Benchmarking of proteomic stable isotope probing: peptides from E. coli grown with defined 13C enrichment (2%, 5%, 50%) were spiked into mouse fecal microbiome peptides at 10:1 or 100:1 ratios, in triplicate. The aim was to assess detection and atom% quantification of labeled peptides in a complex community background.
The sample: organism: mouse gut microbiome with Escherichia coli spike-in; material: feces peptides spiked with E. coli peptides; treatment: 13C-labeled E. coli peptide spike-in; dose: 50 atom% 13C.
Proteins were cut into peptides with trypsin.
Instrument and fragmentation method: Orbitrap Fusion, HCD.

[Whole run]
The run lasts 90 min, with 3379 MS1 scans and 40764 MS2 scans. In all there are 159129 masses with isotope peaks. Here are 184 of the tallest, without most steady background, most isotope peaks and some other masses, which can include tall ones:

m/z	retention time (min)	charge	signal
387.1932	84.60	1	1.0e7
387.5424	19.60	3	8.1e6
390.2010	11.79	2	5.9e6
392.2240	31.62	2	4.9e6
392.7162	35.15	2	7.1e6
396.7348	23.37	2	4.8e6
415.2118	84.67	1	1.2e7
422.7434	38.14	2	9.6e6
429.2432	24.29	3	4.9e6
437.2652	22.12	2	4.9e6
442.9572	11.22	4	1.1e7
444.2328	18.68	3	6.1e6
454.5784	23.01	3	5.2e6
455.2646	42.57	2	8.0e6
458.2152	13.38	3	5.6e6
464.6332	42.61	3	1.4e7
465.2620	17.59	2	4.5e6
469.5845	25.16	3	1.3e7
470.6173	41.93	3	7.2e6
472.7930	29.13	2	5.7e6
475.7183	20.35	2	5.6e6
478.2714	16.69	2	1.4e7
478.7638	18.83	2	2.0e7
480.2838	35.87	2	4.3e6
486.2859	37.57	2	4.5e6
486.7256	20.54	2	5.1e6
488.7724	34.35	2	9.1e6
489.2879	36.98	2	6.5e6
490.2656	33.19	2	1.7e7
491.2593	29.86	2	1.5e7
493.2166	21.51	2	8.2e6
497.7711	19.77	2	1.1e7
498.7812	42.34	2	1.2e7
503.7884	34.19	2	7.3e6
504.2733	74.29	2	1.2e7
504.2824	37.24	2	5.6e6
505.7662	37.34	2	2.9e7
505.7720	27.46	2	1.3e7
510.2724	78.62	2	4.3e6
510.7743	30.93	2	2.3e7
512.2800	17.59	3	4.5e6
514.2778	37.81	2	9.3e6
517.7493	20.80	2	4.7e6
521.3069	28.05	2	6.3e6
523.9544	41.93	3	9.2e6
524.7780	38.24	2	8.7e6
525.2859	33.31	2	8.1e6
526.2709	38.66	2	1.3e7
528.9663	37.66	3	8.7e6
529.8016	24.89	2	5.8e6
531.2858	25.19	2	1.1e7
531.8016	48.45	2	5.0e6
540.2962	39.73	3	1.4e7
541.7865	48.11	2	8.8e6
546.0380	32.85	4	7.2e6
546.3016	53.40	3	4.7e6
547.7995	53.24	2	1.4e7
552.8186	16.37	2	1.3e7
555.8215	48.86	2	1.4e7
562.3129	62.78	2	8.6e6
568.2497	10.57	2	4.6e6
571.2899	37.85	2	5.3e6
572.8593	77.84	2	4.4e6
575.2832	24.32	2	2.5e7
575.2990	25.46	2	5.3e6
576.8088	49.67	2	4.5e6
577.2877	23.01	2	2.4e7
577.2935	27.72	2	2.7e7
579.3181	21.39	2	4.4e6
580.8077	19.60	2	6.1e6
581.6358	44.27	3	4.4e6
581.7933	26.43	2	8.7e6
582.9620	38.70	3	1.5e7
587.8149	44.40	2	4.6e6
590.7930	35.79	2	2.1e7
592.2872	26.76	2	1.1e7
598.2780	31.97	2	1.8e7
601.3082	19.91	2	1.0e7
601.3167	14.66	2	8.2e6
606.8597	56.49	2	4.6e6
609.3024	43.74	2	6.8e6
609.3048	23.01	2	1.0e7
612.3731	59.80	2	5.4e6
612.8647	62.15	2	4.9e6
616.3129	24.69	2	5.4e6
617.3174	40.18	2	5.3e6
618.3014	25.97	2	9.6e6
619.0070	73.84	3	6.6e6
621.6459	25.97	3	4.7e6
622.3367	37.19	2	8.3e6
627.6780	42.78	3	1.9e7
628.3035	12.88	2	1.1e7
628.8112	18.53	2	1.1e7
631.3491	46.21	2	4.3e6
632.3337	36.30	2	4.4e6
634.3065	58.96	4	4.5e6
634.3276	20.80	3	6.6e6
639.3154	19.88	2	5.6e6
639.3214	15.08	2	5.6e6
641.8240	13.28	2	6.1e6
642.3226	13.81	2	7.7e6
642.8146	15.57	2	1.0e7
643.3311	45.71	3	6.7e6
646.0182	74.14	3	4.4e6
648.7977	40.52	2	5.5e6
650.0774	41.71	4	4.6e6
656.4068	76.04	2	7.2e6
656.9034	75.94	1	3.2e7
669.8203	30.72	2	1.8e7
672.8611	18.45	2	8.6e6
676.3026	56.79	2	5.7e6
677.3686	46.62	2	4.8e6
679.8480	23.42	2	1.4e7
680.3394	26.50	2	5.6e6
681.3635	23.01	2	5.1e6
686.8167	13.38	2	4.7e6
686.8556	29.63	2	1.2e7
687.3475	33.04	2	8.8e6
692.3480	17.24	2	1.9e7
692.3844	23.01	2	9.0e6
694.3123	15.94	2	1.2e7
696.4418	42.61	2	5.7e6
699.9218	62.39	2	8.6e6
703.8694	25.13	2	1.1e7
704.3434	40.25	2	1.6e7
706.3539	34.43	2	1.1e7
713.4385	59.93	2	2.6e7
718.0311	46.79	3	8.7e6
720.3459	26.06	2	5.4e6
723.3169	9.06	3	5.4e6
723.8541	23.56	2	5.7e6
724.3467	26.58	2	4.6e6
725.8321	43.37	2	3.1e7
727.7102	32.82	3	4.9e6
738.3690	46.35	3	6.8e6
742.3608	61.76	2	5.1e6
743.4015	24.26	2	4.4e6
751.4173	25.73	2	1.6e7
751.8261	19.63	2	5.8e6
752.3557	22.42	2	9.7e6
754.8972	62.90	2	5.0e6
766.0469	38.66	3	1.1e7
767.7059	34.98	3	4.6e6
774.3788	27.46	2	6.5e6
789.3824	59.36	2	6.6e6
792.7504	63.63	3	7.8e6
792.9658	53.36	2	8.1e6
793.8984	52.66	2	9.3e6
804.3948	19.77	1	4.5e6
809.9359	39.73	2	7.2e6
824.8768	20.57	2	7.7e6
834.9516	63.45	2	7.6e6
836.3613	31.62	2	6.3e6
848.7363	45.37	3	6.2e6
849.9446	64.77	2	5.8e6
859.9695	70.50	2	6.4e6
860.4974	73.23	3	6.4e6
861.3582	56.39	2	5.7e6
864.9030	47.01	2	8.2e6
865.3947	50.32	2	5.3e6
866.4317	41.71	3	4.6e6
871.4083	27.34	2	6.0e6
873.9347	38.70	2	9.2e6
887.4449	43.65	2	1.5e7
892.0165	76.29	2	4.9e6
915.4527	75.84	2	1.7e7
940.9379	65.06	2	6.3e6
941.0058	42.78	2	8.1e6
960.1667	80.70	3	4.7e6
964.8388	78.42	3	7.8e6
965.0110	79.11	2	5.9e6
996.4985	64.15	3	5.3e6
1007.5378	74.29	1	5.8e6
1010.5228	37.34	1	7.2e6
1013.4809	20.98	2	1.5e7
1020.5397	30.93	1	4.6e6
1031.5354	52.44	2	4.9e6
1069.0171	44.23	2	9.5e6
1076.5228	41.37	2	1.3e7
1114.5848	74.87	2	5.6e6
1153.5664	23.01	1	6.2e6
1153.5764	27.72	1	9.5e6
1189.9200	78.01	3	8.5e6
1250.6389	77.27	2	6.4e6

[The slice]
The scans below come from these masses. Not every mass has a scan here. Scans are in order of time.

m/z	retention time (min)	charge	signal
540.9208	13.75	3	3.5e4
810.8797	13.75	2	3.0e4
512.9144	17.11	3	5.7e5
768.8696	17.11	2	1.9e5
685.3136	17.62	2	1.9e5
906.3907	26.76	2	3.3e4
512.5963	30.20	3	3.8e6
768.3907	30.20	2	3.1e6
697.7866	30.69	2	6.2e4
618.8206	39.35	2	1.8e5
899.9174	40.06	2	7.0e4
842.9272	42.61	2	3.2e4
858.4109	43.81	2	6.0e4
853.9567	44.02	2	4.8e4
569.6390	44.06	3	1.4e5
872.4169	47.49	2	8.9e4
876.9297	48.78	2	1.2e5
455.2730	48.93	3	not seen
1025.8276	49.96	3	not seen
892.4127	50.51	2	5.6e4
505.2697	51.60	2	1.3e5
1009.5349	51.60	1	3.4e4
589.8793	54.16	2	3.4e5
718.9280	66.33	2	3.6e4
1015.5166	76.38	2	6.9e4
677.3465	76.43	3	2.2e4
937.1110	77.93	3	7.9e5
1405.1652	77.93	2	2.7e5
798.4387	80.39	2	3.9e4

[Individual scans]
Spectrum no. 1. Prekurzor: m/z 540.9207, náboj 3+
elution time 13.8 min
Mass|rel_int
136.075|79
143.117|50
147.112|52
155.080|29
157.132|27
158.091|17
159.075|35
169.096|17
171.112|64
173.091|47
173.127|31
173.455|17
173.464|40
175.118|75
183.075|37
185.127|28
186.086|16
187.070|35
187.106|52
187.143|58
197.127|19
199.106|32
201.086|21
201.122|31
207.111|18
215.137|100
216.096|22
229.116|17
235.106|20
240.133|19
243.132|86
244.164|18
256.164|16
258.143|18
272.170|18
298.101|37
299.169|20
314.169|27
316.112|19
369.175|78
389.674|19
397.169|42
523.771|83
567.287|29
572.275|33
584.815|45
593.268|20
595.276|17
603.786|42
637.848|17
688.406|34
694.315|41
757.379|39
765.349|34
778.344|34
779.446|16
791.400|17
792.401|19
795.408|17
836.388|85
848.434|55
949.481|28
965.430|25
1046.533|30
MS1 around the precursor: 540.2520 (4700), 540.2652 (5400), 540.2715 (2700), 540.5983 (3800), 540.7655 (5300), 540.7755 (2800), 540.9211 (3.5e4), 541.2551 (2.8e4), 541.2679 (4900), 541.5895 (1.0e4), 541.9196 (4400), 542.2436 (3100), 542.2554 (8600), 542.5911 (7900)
Assignments:
| m/z | ion |
|---|---|
| 175.118 | y1 |
| 688.406 | y6 |
| 848.434 | y7 |
| 949.481 | y8 |
| 1046.533 | y9 |
| 523.771 | y9++ |
| 603.786 | y10++ |
| 201.086 | b2 |
| 316.112 | b3 |
| 158.091 | y1-NH3 |
| 595.276 | y10-NH3++ |
| 183.075 | b2-H2O |
| 298.101 | b3-H2O |
| 397.169 | b4-H2O |
| 173.091 | a2 |
Hits:
#1 EADVC[+57.0215]PTC[+57.0215]GTNLKR	very high

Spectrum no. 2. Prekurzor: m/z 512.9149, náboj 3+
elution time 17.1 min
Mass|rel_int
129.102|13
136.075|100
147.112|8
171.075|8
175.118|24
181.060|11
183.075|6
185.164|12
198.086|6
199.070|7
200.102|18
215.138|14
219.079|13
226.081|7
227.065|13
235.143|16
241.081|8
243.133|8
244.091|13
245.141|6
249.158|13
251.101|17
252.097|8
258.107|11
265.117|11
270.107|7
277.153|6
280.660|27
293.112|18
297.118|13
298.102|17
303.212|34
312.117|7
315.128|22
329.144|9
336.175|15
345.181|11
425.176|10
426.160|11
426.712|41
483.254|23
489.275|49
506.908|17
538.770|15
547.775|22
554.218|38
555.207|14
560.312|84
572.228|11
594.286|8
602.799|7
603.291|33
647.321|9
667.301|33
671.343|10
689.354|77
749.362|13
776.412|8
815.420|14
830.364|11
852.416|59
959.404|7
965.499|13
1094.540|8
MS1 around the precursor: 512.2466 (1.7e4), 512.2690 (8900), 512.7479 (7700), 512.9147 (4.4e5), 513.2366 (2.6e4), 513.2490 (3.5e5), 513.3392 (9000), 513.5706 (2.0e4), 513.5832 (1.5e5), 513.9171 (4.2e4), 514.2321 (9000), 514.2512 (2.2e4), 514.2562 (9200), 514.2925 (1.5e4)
Assignments:
| m/z | ion |
|---|---|
| 175.118 | y1 |
| 303.212 | y2 |
| 489.275 | y4 |
| 245.141 | y4++ |
| 560.312 | y5 |
| 280.660 | y5++ |
| 689.354 | y6 |
| 345.181 | y6++ |
| 852.416 | y7 |
| 426.712 | y7++ |
| 965.499 | y8 |
| 483.254 | y8++ |
| 1094.540 | y9 |
| 547.775 | y9++ |
| 647.321 | y11++ |
| 244.091 | b2 |
| 315.128 | b3 |
| 572.228 | b5 |
| 671.343 | y6-H2O |
| 336.175 | y6-H2O++ |
| 538.770 | y9-H2O++ |
| 602.799 | y10-H2O++ |
| 603.291 | y10-NH3++ |
| 226.081 | b2-H2O |
| 227.065 | b2-NH3 |
| 297.118 | b3-H2O |
| 298.102 | b3-NH3 |
| 425.176 | b4-H2O |
| 426.160 | b4-NH3 |
| 554.218 | b5-H2O |
| 555.207 | b5-NH3 |
| 667.301 | b6-H2O |
| 830.364 | b7-H2O |
| 959.404 | b8-H2O |
| 506.908 | precursor-H2O+++ |
| 200.102 | int. AQ |
| 215.138 | int. EL-CO |
| 243.133 | int. EL |
| 249.158 | int. LY-CO |
| 258.107 | int. QE |
| 265.117 | int. YE-CO |
| 277.153 | int. LY |
| 293.112 | int. YE |
| 329.144 | int. AQE |
| 136.075 | immonium Y |
Hits:
#1 QDAQELYEAGEKR	very high

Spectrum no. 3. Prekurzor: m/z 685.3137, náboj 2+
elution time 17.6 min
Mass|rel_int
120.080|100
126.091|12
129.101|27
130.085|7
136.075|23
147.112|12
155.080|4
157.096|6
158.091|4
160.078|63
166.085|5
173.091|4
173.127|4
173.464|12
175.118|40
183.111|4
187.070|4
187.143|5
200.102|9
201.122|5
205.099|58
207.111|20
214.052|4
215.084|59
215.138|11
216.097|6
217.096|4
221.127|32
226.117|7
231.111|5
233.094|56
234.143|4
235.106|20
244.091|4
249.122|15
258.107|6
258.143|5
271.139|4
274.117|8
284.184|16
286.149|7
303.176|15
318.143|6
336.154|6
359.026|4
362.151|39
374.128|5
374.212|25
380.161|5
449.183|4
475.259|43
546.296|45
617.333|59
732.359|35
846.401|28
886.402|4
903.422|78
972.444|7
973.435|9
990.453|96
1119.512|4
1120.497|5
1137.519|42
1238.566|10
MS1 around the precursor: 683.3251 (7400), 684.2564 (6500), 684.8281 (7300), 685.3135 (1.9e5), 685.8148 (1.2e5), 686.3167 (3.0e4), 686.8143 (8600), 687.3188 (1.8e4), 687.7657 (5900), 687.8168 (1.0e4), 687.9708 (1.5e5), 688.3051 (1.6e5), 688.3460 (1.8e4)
Assignments:
| m/z | ion |
|---|---|
| 175.118 | y1 |
| 303.176 | y2 |
| 374.212 | y3 |
| 475.259 | y4 |
| 546.296 | y5 |
| 617.333 | y6 |
| 732.359 | y7 |
| 846.401 | y8 |
| 903.422 | y9 |
| 990.453 | y10 |
| 1137.519 | y11 |
| 1238.566 | y12 |
| 233.094 | b2 |
| 380.161 | b3 |
| 158.091 | y1-NH3 |
| 286.149 | y2-NH3 |
| 886.402 | y9-NH3 |
| 972.444 | y10-H2O |
| 973.435 | y10-NH3 |
| 1119.512 | y11-H2O |
| 1120.497 | y11-NH3 |
| 215.084 | b2-H2O |
| 362.151 | b3-H2O |
| 449.183 | b4-H2O |
| 205.099 | a2 |
| 155.080 | int. AT-H2O |
| 173.091 | int. AT |
| 187.070 | int. DA |
| 200.102 | int. AQ |
| 207.111 | int. FS-CO |
| 217.096 | int. FS-H2O |
| 221.127 | int. TF-CO |
| 231.111 | int. TF-H2O |
| 235.106 | int. FS |
| 249.122 | int. TF |
| 258.107 | int. DAA |
| 318.143 | int. TFS-H2O |
| 336.154 | int. TFS |
| 374.128 | int. SGND |
| 120.080 | immonium F |
Hits:
#1 MTFSGNDAATAQR	very high

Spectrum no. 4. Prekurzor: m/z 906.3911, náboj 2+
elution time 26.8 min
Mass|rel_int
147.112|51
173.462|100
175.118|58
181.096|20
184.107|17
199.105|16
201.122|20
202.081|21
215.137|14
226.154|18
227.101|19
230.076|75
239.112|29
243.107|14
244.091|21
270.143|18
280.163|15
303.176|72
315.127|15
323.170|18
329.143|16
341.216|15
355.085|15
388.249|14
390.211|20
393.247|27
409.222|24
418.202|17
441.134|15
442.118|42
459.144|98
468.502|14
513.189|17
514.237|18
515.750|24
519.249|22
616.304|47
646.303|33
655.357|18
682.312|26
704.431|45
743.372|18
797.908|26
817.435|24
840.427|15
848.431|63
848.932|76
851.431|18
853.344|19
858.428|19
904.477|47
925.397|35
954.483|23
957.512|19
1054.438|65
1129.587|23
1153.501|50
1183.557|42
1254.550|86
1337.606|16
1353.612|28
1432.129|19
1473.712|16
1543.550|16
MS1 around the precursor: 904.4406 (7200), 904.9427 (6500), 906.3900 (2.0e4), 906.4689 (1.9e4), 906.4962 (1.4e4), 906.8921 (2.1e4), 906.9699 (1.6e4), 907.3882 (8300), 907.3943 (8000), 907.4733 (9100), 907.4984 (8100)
Assignments:
| m/z | ion |
|---|---|
| 175.118 | y1 |
| 303.176 | y3 |
| 418.202 | y4 |
| 519.249 | y5 |
| 682.312 | y6 |
| 925.397 | y8 |
| 1054.438 | y9 |
| 1153.501 | y10 |
| 1254.550 | y11 |
| 1353.612 | y12 |
| 230.076 | b2 |
| 459.144 | b4 |
| 441.134 | b4-H2O |
| 442.118 | b4-NH3 |
| 202.081 | a2 |
| 244.091 | int. DGA |
| 329.143 | int. NDV |
Hits:
#1 NDNDVTVENEYTDGAR	very high

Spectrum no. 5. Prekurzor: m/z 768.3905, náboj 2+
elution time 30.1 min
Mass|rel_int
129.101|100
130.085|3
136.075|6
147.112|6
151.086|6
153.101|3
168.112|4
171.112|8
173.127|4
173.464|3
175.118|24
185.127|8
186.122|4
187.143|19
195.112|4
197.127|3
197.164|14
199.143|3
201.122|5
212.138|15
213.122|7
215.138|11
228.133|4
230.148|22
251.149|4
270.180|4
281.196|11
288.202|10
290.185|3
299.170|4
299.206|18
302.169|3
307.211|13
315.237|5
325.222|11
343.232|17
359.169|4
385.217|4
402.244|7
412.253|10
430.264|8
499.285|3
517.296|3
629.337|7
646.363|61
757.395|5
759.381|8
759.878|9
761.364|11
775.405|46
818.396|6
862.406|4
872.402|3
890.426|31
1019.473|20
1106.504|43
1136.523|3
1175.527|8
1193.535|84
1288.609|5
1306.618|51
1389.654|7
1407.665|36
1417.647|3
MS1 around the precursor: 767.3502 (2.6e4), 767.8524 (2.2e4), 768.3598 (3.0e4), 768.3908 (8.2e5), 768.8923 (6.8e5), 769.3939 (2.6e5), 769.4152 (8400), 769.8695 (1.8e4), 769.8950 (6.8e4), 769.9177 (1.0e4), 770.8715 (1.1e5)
Assignments:
| m/z | ion |
|---|---|
| 175.118 | y1 |
| 288.202 | y2 |
| 402.244 | y3 |
| 646.363 | y5 |
| 775.405 | y6 |
| 890.426 | y7 |
| 1019.473 | y8 |
| 1106.504 | y9 |
| 1193.535 | y10 |
| 1306.618 | y11 |
| 1407.665 | y12 |
| 230.148 | b2 |
| 343.232 | b3 |
| 430.264 | b4 |
| 517.296 | b5 |
| 761.364 | b7 |
| 385.217 | y3-NH3 |
| 629.337 | y5-NH3 |
| 757.395 | y6-H2O |
| 1175.527 | y10-H2O |
| 1288.609 | y11-H2O |
| 1389.654 | y12-H2O |
| 212.138 | b2-H2O |
| 213.122 | b2-NH3 |
| 325.222 | b3-H2O |
| 412.253 | b4-H2O |
| 499.285 | b5-H2O |
| 872.402 | b8-H2O |
| 315.237 | a3 |
| 759.381 | precursor-H2O++ |
| 759.878 | precursor-NH3++ |
| 173.127 | int. IS-CO |
| 187.143 | int. TI-CO |
| 197.127 | int. TI-H2O |
| 201.122 | int. IS |
| 215.138 | int. TI |
| 228.133 | int. NL |
| 302.169 | int. TIS |
| 359.169 | int. PFN |
Hits:
#1 KTISSEDEPFNLR	very high

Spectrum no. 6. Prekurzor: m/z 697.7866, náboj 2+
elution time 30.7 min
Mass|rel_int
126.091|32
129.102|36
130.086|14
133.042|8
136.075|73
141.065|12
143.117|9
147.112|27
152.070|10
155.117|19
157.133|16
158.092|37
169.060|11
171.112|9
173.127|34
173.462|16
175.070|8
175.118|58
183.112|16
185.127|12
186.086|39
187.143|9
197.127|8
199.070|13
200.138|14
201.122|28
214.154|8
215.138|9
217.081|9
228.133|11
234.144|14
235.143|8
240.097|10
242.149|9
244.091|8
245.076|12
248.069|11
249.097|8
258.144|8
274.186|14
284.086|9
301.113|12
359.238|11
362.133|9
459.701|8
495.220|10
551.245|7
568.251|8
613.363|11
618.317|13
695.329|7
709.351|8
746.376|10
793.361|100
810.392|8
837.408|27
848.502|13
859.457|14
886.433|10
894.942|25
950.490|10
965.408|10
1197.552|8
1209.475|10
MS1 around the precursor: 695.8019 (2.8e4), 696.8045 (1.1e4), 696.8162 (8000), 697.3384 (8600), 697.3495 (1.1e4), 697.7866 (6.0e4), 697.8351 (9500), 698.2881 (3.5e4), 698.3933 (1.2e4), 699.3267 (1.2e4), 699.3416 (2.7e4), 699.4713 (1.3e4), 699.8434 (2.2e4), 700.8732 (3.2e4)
Assignments:
| m/z | ion |
|---|---|
| 175.118 | y1 |
| 568.251 | y4 |
| 793.361 | y7 |
| 965.408 | y9 |
| 1209.475 | y11 |
| 186.086 | b2 |
| 301.113 | b3 |
| 169.060 | b2-NH3 |
| 284.086 | b3-NH3 |
| 158.092 | a2 |
Hits:
#1 NADEGDPGAFMDR	very high

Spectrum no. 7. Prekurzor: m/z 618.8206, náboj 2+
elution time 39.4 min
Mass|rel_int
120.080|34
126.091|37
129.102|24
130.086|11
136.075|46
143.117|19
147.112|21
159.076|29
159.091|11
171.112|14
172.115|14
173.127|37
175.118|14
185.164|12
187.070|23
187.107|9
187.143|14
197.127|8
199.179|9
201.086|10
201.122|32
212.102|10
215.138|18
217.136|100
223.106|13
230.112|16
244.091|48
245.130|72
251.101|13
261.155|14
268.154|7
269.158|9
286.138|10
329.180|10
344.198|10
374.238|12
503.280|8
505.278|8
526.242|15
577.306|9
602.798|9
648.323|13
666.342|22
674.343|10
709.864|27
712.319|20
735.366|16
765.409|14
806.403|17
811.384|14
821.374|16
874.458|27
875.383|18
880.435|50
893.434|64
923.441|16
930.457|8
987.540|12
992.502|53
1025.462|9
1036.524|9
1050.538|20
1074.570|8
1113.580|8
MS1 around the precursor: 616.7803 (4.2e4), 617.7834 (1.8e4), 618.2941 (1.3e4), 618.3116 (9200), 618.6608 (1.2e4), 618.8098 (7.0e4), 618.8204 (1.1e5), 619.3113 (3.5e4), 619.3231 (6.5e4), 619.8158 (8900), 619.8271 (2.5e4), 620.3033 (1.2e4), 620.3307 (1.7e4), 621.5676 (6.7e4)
Assignments:
| m/z | ion |
|---|---|
| 147.112 | y1 |
| 261.155 | y2 |
| 374.238 | y3 |
| 505.278 | y4 |
| 735.366 | y6 |
| 806.403 | y7 |
| 893.434 | y8 |
| 992.502 | y9 |
| 245.130 | b2 |
| 344.198 | b3 |
| 129.102 | y1-H2O |
| 130.086 | y1-NH3 |
| 217.136 | a2 |
Hits:
#1 MLVSATEMINK	very high

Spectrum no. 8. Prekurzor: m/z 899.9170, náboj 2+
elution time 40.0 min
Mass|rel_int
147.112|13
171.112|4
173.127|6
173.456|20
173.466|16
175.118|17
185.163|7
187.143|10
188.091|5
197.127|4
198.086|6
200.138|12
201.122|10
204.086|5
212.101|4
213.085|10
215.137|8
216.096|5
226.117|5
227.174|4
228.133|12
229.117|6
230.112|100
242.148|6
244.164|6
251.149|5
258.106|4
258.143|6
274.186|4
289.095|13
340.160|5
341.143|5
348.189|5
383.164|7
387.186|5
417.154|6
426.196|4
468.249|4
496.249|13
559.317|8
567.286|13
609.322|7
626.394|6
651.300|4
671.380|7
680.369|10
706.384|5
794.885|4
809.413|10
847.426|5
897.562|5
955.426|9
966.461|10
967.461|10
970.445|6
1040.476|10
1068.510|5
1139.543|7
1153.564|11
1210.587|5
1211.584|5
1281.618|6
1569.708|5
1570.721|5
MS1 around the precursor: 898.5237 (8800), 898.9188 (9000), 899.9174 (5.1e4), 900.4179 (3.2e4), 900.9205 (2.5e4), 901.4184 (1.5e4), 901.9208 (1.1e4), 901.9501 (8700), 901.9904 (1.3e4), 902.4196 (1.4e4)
Assignments:
| m/z | ion |
|---|---|
| 230.112 | y2 |
| 383.164 | b4 |
| 496.249 | b5 |
| 567.286 | b6 |
| 680.369 | b7 |
| 809.413 | b8 |
| 1040.476 | b10 |
| 1153.564 | b11 |
| 1281.618 | b12 |
| 1569.708 | b14 |
| 212.101 | y2-H2O |
| 213.085 | y2-NH3 |
| 340.160 | y3-H2O |
| 341.143 | y3-NH3 |
| 417.154 | int. QC[+57.0215]Q |
| 1570.721 | b14 isotope |
Hits:
#1 SASHIALEC[+57.0215]ALQC[+57.0215]QPN	very high

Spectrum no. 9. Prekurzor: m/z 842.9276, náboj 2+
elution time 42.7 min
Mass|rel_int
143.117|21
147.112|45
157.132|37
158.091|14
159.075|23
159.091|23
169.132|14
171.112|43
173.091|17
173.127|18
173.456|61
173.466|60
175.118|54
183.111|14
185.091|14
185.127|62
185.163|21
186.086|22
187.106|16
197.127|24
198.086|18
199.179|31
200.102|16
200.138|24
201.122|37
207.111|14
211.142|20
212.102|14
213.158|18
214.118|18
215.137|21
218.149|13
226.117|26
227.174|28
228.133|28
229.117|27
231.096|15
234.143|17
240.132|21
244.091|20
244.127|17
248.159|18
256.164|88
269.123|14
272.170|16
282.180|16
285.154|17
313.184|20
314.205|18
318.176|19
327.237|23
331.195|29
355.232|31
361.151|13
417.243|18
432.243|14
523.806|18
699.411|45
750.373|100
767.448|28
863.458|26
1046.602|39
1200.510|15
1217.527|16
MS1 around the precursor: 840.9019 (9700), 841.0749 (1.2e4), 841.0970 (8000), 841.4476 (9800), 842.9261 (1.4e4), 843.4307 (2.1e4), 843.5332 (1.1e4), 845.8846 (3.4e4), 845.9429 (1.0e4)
Assignments:
| m/z | ion |
|---|---|
| 147.112 | y1 |
| 234.143 | y2 |
| 331.195 | y3 |
| 432.243 | y4 |
| 1217.527 | y10 |
| 185.127 | b2 |
| 256.164 | b3 |
| 355.232 | b4 |
| 313.184 | y3-H2O |
| 157.132 | a2 |
| 327.237 | a4 |
Hits:
#1 ALAVISNEYYETPSK	very high

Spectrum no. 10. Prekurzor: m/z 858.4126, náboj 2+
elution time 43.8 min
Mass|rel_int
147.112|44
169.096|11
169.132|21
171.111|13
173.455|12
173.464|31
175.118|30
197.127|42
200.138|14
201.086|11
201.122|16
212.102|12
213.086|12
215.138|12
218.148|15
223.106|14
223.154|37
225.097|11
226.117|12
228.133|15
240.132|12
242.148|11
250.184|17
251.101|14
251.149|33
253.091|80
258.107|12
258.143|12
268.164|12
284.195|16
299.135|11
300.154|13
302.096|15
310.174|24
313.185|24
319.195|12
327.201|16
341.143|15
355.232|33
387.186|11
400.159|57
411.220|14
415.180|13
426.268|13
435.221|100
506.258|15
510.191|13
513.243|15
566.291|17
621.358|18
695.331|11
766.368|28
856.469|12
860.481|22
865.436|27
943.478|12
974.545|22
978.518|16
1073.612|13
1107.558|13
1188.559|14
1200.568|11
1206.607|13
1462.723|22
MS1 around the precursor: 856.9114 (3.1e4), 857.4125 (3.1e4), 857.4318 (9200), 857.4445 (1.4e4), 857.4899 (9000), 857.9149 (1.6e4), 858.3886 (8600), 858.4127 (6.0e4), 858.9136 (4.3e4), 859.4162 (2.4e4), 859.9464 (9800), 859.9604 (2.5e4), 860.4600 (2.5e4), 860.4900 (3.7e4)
Assignments:
| m/z | ion |
|---|---|
| 147.112 | y1 |
| 310.174 | y2 |
| 411.220 | y3 |
| 621.358 | y5 |
| 1200.568 | y10 |
| 253.091 | b2 |
| 400.159 | b3 |
| 513.243 | b4 |
| 225.097 | a2 |
Hits:
#1 DHFLYC[+57.0215]ANAPLTYK via the M+3 peak	very high

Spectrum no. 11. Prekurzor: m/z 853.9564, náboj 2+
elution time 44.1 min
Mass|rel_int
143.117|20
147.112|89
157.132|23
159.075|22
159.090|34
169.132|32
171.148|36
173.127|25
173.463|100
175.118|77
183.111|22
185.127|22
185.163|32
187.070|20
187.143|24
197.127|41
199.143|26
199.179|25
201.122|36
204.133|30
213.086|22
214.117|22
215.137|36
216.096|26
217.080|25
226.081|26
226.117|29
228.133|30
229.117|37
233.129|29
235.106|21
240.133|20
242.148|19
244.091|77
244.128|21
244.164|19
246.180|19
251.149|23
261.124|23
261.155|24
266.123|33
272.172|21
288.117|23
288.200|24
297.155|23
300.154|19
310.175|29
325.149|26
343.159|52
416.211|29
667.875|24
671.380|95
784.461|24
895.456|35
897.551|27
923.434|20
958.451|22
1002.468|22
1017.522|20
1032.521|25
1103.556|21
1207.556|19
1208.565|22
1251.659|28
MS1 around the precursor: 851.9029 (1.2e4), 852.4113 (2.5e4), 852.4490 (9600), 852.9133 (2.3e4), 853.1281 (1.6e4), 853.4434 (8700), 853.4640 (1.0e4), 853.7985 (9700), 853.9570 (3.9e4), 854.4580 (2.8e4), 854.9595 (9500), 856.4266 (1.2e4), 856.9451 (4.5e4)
Assignments:
| m/z | ion |
|---|---|
| 175.118 | y1 |
| 288.200 | y2 |
| 671.380 | y7 |
| 784.461 | y8 |
| 897.551 | y9 |
| 1251.659 | y12 |
| 244.091 | b2 |
| 343.159 | b3 |
| 923.434 | b8 |
| 226.081 | b2-H2O |
| 325.149 | b3-H2O |
| 216.096 | a2 |
| 226.117 | int. PAG |
Hits:
#1 ENVIC[+57.0215]GHLIPAGTGLR	very high

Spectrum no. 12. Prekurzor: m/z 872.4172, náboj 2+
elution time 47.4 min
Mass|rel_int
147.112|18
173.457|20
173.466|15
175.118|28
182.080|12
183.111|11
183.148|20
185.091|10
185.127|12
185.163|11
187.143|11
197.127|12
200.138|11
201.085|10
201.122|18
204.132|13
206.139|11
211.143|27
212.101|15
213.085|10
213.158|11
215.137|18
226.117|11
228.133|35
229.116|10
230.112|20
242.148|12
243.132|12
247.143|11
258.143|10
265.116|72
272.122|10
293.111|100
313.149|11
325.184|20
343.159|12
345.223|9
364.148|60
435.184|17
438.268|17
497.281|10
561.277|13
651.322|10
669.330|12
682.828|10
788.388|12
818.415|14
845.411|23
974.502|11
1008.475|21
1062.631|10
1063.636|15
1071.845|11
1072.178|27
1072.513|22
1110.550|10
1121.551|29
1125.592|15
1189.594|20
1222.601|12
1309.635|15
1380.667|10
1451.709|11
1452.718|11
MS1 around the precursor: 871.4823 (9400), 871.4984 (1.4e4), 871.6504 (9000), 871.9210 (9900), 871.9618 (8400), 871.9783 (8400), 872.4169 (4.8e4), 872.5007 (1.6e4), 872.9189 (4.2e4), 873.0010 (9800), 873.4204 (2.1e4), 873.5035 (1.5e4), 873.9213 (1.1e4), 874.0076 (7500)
Assignments:
| m/z | ion |
|---|---|
| 182.080 | y1 |
| 788.388 | y7 |
| 845.411 | y8 |
| 1008.475 | y9 |
| 1121.551 | y10 |
| 561.277 | y10++ |
| 1222.601 | y11 |
| 1309.635 | y12 |
| 1380.667 | y13 |
| 1451.709 | y14 |
| 293.111 | b2 |
| 364.148 | b3 |
| 435.184 | b4 |
| 265.116 | a2 |
| 212.101 | int. AAS-H2O |
| 230.112 | int. AAS |
| 272.122 | int. EAA |
| 1452.718 | y14 isotope |
Hits:
#1 YEAASTIYGPHTLSAY	high
#2 YEAASTLYGPHTLSAY	very low
I/L variants: identical fragment masses.

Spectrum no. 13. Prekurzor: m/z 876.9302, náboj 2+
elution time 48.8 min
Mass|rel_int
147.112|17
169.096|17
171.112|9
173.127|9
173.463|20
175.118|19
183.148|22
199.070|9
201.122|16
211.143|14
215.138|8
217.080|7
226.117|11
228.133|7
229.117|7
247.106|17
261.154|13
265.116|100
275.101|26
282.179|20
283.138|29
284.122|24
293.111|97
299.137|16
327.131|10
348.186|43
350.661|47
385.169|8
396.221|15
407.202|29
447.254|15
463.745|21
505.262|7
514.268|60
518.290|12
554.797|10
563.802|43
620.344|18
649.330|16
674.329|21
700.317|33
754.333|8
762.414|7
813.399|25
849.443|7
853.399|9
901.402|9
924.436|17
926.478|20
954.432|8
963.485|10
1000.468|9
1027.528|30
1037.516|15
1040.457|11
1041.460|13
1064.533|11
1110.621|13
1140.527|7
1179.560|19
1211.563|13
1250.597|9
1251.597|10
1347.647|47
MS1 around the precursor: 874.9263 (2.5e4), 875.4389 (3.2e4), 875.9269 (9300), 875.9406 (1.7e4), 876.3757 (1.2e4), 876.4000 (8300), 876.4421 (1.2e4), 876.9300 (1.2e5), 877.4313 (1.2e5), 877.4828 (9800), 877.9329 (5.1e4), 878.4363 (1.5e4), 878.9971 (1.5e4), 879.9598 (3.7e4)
Assignments:
| m/z | ion |
|---|---|
| 147.112 | y1 |
| 261.154 | y2 |
| 348.186 | y3 |
| 447.254 | y4 |
| 518.290 | y5 |
| 649.330 | y6 |
| 762.414 | y7 |
| 849.443 | y8 |
| 963.485 | y9 |
| 1064.533 | y10 |
| 1179.560 | y11 |
| 1250.597 | y12 |
| 1347.647 | y13 |
| 674.329 | y13++ |
| 293.111 | b2 |
| 275.101 | b2-H2O |
| 265.116 | a2 |
| 282.179 | int. LPA |
| 284.122 | int. PAD |
| 385.169 | int. PADT |
| 1251.597 | y12 isotope |
Hits:
#1 EYLPADTNSLMAVSNK	very high

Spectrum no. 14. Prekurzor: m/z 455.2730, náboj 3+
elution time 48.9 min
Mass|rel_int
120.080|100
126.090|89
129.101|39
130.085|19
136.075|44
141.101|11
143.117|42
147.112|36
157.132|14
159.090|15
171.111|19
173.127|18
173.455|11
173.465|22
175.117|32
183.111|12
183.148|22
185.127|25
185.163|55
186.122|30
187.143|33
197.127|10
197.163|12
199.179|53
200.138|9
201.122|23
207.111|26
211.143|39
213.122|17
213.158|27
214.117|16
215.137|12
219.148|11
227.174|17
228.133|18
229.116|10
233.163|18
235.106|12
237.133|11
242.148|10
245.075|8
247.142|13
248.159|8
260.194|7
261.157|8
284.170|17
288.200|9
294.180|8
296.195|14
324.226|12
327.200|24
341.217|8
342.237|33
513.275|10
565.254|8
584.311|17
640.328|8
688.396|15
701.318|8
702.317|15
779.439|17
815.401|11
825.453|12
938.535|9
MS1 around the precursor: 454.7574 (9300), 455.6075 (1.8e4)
Assignments:
| m/z | ion |
|---|---|
| 147.112 | y1 |
| 284.170 | y2 |
| 513.275 | y5 |
| 584.311 | y6 |
| 825.453 | y9 |
| 938.535 | y10 |
| 213.158 | b2 |
| 327.200 | b3 |
| 129.101 | y1-H2O |
| 130.085 | y1-NH3 |
| 185.163 | a2 |
Hits:
#1 VLNVLAGIAASAHK	very high

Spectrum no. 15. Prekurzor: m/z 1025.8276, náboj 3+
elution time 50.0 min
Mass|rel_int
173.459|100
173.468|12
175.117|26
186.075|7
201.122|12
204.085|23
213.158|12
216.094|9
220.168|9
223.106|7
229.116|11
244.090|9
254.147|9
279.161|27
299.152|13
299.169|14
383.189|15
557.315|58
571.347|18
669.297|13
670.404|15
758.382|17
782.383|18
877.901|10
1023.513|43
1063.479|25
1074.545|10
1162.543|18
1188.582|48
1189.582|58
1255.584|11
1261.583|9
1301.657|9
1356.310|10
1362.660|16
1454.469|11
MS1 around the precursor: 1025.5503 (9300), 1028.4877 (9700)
Assignments: none made
Hits: unassigned

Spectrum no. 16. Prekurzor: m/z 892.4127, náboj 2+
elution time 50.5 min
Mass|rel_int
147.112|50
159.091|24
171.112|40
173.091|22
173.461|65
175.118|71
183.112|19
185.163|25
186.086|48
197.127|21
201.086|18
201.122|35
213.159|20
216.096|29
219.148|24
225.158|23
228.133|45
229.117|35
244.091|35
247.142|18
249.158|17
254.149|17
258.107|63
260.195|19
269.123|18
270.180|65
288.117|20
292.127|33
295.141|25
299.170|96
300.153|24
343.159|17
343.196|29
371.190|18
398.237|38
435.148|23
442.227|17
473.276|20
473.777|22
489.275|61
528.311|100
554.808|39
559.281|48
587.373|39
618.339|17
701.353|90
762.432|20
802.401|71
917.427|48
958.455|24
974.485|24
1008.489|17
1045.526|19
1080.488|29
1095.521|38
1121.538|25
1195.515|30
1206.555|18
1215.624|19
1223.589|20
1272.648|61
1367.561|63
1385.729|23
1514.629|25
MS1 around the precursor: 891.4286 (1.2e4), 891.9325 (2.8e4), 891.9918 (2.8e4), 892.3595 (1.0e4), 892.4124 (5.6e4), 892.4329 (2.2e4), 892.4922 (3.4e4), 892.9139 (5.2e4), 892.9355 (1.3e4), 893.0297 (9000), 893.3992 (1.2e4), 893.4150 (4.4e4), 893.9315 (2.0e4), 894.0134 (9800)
Assignments:
| m/z | ion |
|---|---|
| 175.118 | y1 |
| 489.275 | y5 |
| 701.353 | y7 |
| 802.401 | y8 |
| 917.427 | y9 |
| 1080.488 | y10 |
| 1195.515 | y11 |
| 1367.561 | y13 |
| 1514.629 | y14 |
| 171.112 | b2 |
| 270.180 | b3 |
| 216.096 | int. GTG |
| 435.148 | int. FGDD |
Hits:
#1 LGVFGDDYDTPDGTGVR	very high

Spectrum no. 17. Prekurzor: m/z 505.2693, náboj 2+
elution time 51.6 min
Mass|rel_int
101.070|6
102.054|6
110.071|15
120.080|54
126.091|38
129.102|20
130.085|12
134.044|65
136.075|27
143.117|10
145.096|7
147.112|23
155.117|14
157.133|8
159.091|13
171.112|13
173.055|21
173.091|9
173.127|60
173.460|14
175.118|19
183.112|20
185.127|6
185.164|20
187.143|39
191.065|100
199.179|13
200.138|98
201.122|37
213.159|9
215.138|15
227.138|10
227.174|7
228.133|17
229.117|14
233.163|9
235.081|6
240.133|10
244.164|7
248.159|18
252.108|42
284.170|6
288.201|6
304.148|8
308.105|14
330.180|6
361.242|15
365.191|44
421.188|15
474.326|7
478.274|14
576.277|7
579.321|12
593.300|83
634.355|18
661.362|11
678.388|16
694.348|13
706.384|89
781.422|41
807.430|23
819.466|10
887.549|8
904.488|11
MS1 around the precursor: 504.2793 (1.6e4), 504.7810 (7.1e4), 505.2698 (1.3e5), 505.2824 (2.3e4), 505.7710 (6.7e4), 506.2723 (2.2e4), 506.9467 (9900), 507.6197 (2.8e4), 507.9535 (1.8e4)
Assignments:
| m/z | ion |
|---|---|
| 134.044 | y1 |
| 191.065 | y2 |
| 304.148 | y3 |
| 252.108 | b2 |
| 365.191 | b3 |
| 478.274 | b4 |
| 593.300 | b5 |
| 706.384 | b6 |
| 819.466 | b7 |
| 173.055 | y2-H2O |
| 235.081 | b2-NH3 |
| 576.277 | b5-NH3 |
| 678.388 | a6 |
| 110.071 | immonium H |
Hits:
#1 NHILDIIGD	very high

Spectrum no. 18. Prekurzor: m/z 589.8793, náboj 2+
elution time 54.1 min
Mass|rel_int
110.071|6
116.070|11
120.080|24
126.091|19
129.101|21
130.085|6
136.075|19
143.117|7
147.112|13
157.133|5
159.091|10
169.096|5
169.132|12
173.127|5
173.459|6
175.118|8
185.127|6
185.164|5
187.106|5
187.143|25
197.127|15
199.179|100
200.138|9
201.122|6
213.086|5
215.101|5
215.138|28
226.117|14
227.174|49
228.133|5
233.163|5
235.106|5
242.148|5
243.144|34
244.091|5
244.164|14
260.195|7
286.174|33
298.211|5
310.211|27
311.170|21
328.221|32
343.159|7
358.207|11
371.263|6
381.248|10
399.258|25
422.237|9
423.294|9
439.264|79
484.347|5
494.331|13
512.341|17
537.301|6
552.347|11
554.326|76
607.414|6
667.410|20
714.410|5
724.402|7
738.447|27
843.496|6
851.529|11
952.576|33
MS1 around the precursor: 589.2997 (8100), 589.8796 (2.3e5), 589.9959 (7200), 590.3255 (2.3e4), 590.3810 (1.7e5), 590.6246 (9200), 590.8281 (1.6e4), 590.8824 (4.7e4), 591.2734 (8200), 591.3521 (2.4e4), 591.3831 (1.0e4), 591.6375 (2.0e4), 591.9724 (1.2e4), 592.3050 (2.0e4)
Assignments:
| m/z | ion |
|---|---|
| 116.070 | y1 |
| 244.164 | y2 |
| 358.207 | y3 |
| 554.326 | y5 |
| 667.410 | y6 |
| 738.447 | y7 |
| 851.529 | y8 |
| 952.576 | y9 |
| 227.174 | b2 |
| 328.221 | b3 |
| 512.341 | b5 |
| 439.264 | y4-H2O |
| 537.301 | y5-NH3 |
| 310.211 | b3-H2O |
| 423.294 | b4-H2O |
| 494.331 | b5-H2O |
| 607.414 | b6-H2O |
| 199.179 | a2 |
| 484.347 | a5 |
| 157.133 | int. LA-CO |
| 169.132 | int. PV-CO |
| 185.127 | int. LA |
| 187.143 | int. IT-CO |
| 197.127 | int. PV |
| 215.138 | int. IT |
| 243.144 | int. NK |
| 286.174 | int. TLA |
| 298.211 | int. LAI |
| 311.170 | int. PVN |
| 381.248 | int. AIPV |
| 399.258 | int. ITLA |
Hits:
#1 LITLAIPVNKP	very high

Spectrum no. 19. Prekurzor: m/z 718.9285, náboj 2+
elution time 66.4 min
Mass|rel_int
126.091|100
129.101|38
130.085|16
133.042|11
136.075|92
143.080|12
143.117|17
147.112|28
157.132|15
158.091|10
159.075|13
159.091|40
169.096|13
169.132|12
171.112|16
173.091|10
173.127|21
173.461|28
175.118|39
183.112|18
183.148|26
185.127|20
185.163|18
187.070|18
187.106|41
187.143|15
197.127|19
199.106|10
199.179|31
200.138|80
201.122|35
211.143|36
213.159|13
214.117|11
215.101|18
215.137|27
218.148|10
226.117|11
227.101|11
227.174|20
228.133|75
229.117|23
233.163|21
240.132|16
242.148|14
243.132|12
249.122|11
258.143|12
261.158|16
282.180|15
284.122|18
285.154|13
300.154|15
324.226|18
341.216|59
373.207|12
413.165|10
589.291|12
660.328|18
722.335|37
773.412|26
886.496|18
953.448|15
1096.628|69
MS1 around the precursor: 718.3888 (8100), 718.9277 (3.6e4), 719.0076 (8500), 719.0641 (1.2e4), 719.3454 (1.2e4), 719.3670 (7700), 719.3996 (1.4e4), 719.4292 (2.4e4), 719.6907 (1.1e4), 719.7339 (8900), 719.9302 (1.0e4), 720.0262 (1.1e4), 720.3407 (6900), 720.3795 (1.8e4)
Assignments:
| m/z | ion |
|---|---|
| 147.112 | y1 |
| 589.291 | y6 |
| 660.328 | y7 |
| 773.412 | y8 |
| 886.496 | y9 |
| 1096.628 | y11 |
| 228.133 | b2 |
| 341.216 | b3 |
| 129.101 | y1-H2O |
| 130.085 | y1-NH3 |
| 200.138 | a2 |
| 214.117 | int. GGV |
| 324.226 | int. LLP |
Hits:
#1 NLLPLIIANGGVDK	very high

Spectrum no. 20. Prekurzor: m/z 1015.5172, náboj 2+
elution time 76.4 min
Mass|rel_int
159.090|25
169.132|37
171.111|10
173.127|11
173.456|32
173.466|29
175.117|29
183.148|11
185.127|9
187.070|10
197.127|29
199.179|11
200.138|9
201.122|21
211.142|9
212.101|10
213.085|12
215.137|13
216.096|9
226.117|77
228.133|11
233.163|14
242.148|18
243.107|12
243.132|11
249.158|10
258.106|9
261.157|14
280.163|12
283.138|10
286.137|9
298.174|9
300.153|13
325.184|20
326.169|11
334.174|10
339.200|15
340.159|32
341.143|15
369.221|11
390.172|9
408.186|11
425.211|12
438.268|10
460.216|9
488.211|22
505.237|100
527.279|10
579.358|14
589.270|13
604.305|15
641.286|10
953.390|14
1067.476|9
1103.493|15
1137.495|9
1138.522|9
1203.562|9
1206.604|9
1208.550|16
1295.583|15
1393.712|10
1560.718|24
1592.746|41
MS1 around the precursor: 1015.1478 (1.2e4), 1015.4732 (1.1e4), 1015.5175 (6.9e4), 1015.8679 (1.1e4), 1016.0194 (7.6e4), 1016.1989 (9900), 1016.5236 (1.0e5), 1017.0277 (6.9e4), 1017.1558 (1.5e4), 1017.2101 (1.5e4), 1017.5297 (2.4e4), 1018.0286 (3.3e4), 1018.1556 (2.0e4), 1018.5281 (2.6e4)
Assignments:
| m/z | ion |
|---|---|
| 175.117 | y1 |
| 425.211 | y3 |
| 953.390 | y7 |
| 1208.550 | y10 |
| 1295.583 | y11 |
| 1592.746 | y14 |
| 242.148 | b3 |
| 339.200 | b4 |
| 438.268 | b5 |
| 408.186 | y3-NH3 |
Hits:
#1 AGIPVPSLSAAISYYDSYR	high

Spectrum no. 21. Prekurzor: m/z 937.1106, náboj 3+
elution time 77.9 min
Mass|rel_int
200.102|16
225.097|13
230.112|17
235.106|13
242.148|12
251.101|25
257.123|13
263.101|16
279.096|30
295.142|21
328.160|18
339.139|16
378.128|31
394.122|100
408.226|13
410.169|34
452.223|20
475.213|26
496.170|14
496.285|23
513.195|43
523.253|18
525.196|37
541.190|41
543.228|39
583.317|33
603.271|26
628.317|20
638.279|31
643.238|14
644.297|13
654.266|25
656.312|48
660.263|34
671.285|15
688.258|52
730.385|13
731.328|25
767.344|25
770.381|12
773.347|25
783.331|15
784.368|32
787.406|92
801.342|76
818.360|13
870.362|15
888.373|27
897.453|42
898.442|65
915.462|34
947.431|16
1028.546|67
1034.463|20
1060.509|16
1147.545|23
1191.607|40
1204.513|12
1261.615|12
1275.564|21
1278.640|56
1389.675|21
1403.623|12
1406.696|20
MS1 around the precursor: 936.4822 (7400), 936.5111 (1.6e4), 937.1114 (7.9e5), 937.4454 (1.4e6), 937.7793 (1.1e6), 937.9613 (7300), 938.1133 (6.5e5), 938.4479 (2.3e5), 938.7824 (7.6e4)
Assignments:
| m/z | ion |
|---|---|
| 496.285 | y4 |
| 583.317 | y5 |
| 730.385 | y6 |
| 787.406 | y7 |
| 915.462 | y8 |
| 1028.546 | y9 |
| 1191.607 | y10 |
| 1278.640 | y11 |
| 1406.696 | y12 |
| 279.096 | b2 |
| 394.122 | b3 |
| 541.190 | b4 |
| 688.258 | b5 |
| 801.342 | b6 |
| 888.373 | b7 |
| 1204.513 | b10 |
| 770.381 | y7-NH3 |
| 897.453 | y8-H2O |
| 898.442 | y8-NH3 |
| 1261.615 | y11-NH3 |
| 1389.675 | y12-NH3 |
| 783.331 | b6-H2O |
| 870.362 | b7-H2O |
| 251.101 | a2 |
| 513.195 | a4 |
| 660.263 | a5 |
| 773.347 | a6 |
| 200.102 | int. QA |
| 225.097 | int. SH |
| 230.112 | int. TQ |
| 235.106 | int. FS |
| 242.148 | int. LQ |
| 257.123 | int. QQ |
| 263.101 | int. DF |
| 295.142 | int. FF |
| 328.160 | int. QAQ |
| 339.139 | int. SHN |
| 378.128 | int. DDF |
| 408.226 | int. FFL |
| 410.169 | int. DFF |
| 452.223 | int. SHNI |
| 523.253 | int. DFFL |
| 525.196 | int. DDFF |
Hits:
#1 YDDFFLSSTQAQQSYLQGFSHNIL	very high

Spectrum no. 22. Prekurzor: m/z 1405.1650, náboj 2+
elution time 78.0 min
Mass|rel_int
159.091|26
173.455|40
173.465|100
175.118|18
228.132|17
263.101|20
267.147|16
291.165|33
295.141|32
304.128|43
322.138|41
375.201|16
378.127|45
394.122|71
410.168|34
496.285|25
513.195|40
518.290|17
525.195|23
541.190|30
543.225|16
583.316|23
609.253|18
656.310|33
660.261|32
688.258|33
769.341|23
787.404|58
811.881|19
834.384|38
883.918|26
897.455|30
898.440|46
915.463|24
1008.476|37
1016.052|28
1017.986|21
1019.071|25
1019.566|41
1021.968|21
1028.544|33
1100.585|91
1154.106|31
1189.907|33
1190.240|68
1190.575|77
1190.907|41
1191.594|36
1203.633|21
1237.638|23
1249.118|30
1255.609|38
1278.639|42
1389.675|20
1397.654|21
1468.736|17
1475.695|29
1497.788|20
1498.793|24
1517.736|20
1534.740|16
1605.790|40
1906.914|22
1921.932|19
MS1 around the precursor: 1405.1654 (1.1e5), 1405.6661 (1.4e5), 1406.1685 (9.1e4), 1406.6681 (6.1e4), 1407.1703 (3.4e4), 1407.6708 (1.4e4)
Same neutral mass as scan 21, at another charge and at about the same time. Shared peaks include that scan's b4, b5, y4, y5, y7, y8, y9 and y11.
Assignments:
| m/z | ion |
|---|---|
| 496.285 | y4 |
| 583.316 | y5 |
| 787.404 | y7 |
| 915.463 | y8 |
| 1028.544 | y9 |
| 1278.639 | y11 |
| 1605.790 | y14 |
| 1921.932 | y17 |
| 394.122 | b3 |
| 541.190 | b4 |
| 688.258 | b5 |
| 897.455 | y8-H2O |
| 898.440 | y8-NH3 |
| 1389.675 | y12-NH3 |
| 1517.736 | y13-NH3 |
| 513.195 | a4 |
| 660.261 | a5 |
| 378.127 | int. DDF |
| 410.168 | int. DFF |
| 525.195 | int. DDFF |
Hits:
#1 YDDFFLSSTQAQQSYLQGFSHNIL	very high

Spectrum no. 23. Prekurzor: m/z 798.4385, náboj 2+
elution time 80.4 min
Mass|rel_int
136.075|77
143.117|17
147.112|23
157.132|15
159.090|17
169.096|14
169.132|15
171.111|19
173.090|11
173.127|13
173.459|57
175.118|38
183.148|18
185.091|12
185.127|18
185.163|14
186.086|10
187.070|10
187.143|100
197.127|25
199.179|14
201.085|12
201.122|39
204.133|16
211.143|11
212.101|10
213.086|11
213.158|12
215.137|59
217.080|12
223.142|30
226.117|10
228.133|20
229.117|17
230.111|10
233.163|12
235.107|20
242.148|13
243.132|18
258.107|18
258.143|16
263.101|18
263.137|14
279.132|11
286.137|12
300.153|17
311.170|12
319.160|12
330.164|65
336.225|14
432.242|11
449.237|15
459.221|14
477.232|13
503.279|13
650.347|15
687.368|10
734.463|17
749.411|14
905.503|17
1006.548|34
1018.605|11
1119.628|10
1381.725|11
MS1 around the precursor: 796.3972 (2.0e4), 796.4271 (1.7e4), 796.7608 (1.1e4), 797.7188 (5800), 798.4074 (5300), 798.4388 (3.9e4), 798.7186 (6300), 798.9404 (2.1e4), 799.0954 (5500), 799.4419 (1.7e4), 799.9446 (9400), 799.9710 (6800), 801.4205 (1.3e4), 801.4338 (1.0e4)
Assignments:
| m/z | ion |
|---|---|
| 147.112 | y1 |
| 204.133 | y2 |
| 319.160 | y3 |
| 432.242 | y4 |
| 503.279 | y5 |
| 650.347 | y6 |
| 749.411 | y7 |
| 905.503 | y9 |
| 1006.548 | y10 |
| 1119.628 | y11 |
| 1381.725 | y13 |
| 215.137 | b2 |
| 330.164 | b3 |
| 477.232 | b4 |
| 197.127 | b2-H2O |
| 459.221 | b4-H2O |
| 187.143 | a2 |
| 449.237 | a4 |
| 258.143 | int. TGV |
| 286.137 | int. LDG |
| 300.153 | int. ALD |
Hits:
#1 TIDFLTGVVFALDGK	very high

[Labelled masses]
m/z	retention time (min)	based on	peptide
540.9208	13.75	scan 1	EADVC[+57.0215]PTC[+57.0215]GTNLKR
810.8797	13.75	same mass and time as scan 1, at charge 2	EADVC[+57.0215]PTC[+57.0215]GTNLKR
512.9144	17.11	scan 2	QDAQELYEAGEKR
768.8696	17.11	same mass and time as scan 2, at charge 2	QDAQELYEAGEKR
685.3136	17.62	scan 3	MTFSGNDAATAQR
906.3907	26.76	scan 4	NDNDVTVENEYTDGAR
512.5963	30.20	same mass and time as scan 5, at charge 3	KTISSEDEPFNLR
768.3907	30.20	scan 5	KTISSEDEPFNLR
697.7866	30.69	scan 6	NADEGDPGAFMDR
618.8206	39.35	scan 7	MLVSATEMINK
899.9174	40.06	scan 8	SASHIALEC[+57.0215]ALQC[+57.0215]QPN
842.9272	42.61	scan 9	ALAVISNEYYETPSK
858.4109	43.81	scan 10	DHFLYC[+57.0215]ANAPLTYK via the M+3 peak
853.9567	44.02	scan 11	ENVIC[+57.0215]GHLIPAGTGLR
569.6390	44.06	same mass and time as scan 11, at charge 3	ENVIC[+57.0215]GHLIPAGTGLR
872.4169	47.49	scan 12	YEAASTIYGPHTLSAY
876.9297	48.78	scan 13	EYLPADTNSLMAVSNK
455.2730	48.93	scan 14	VLNVLAGIAASAHK
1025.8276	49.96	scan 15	not assigned
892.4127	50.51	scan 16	LGVFGDDYDTPDGTGVR
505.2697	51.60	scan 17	NHILDIIGD
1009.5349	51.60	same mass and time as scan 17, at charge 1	NHILDIIGD
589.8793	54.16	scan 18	LITLAIPVNKP
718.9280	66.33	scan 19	NLLPLIIANGGVDK
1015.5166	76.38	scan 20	AGIPVPSLSAAISYYDSYR
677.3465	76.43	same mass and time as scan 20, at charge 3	AGIPVPSLSAAISYYDSYR
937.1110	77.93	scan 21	YDDFFLSSTQAQQSYLQGFSHNIL
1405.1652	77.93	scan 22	YDDFFLSSTQAQQSYLQGFSHNIL
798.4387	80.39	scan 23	TIDFLTGVVFALDGK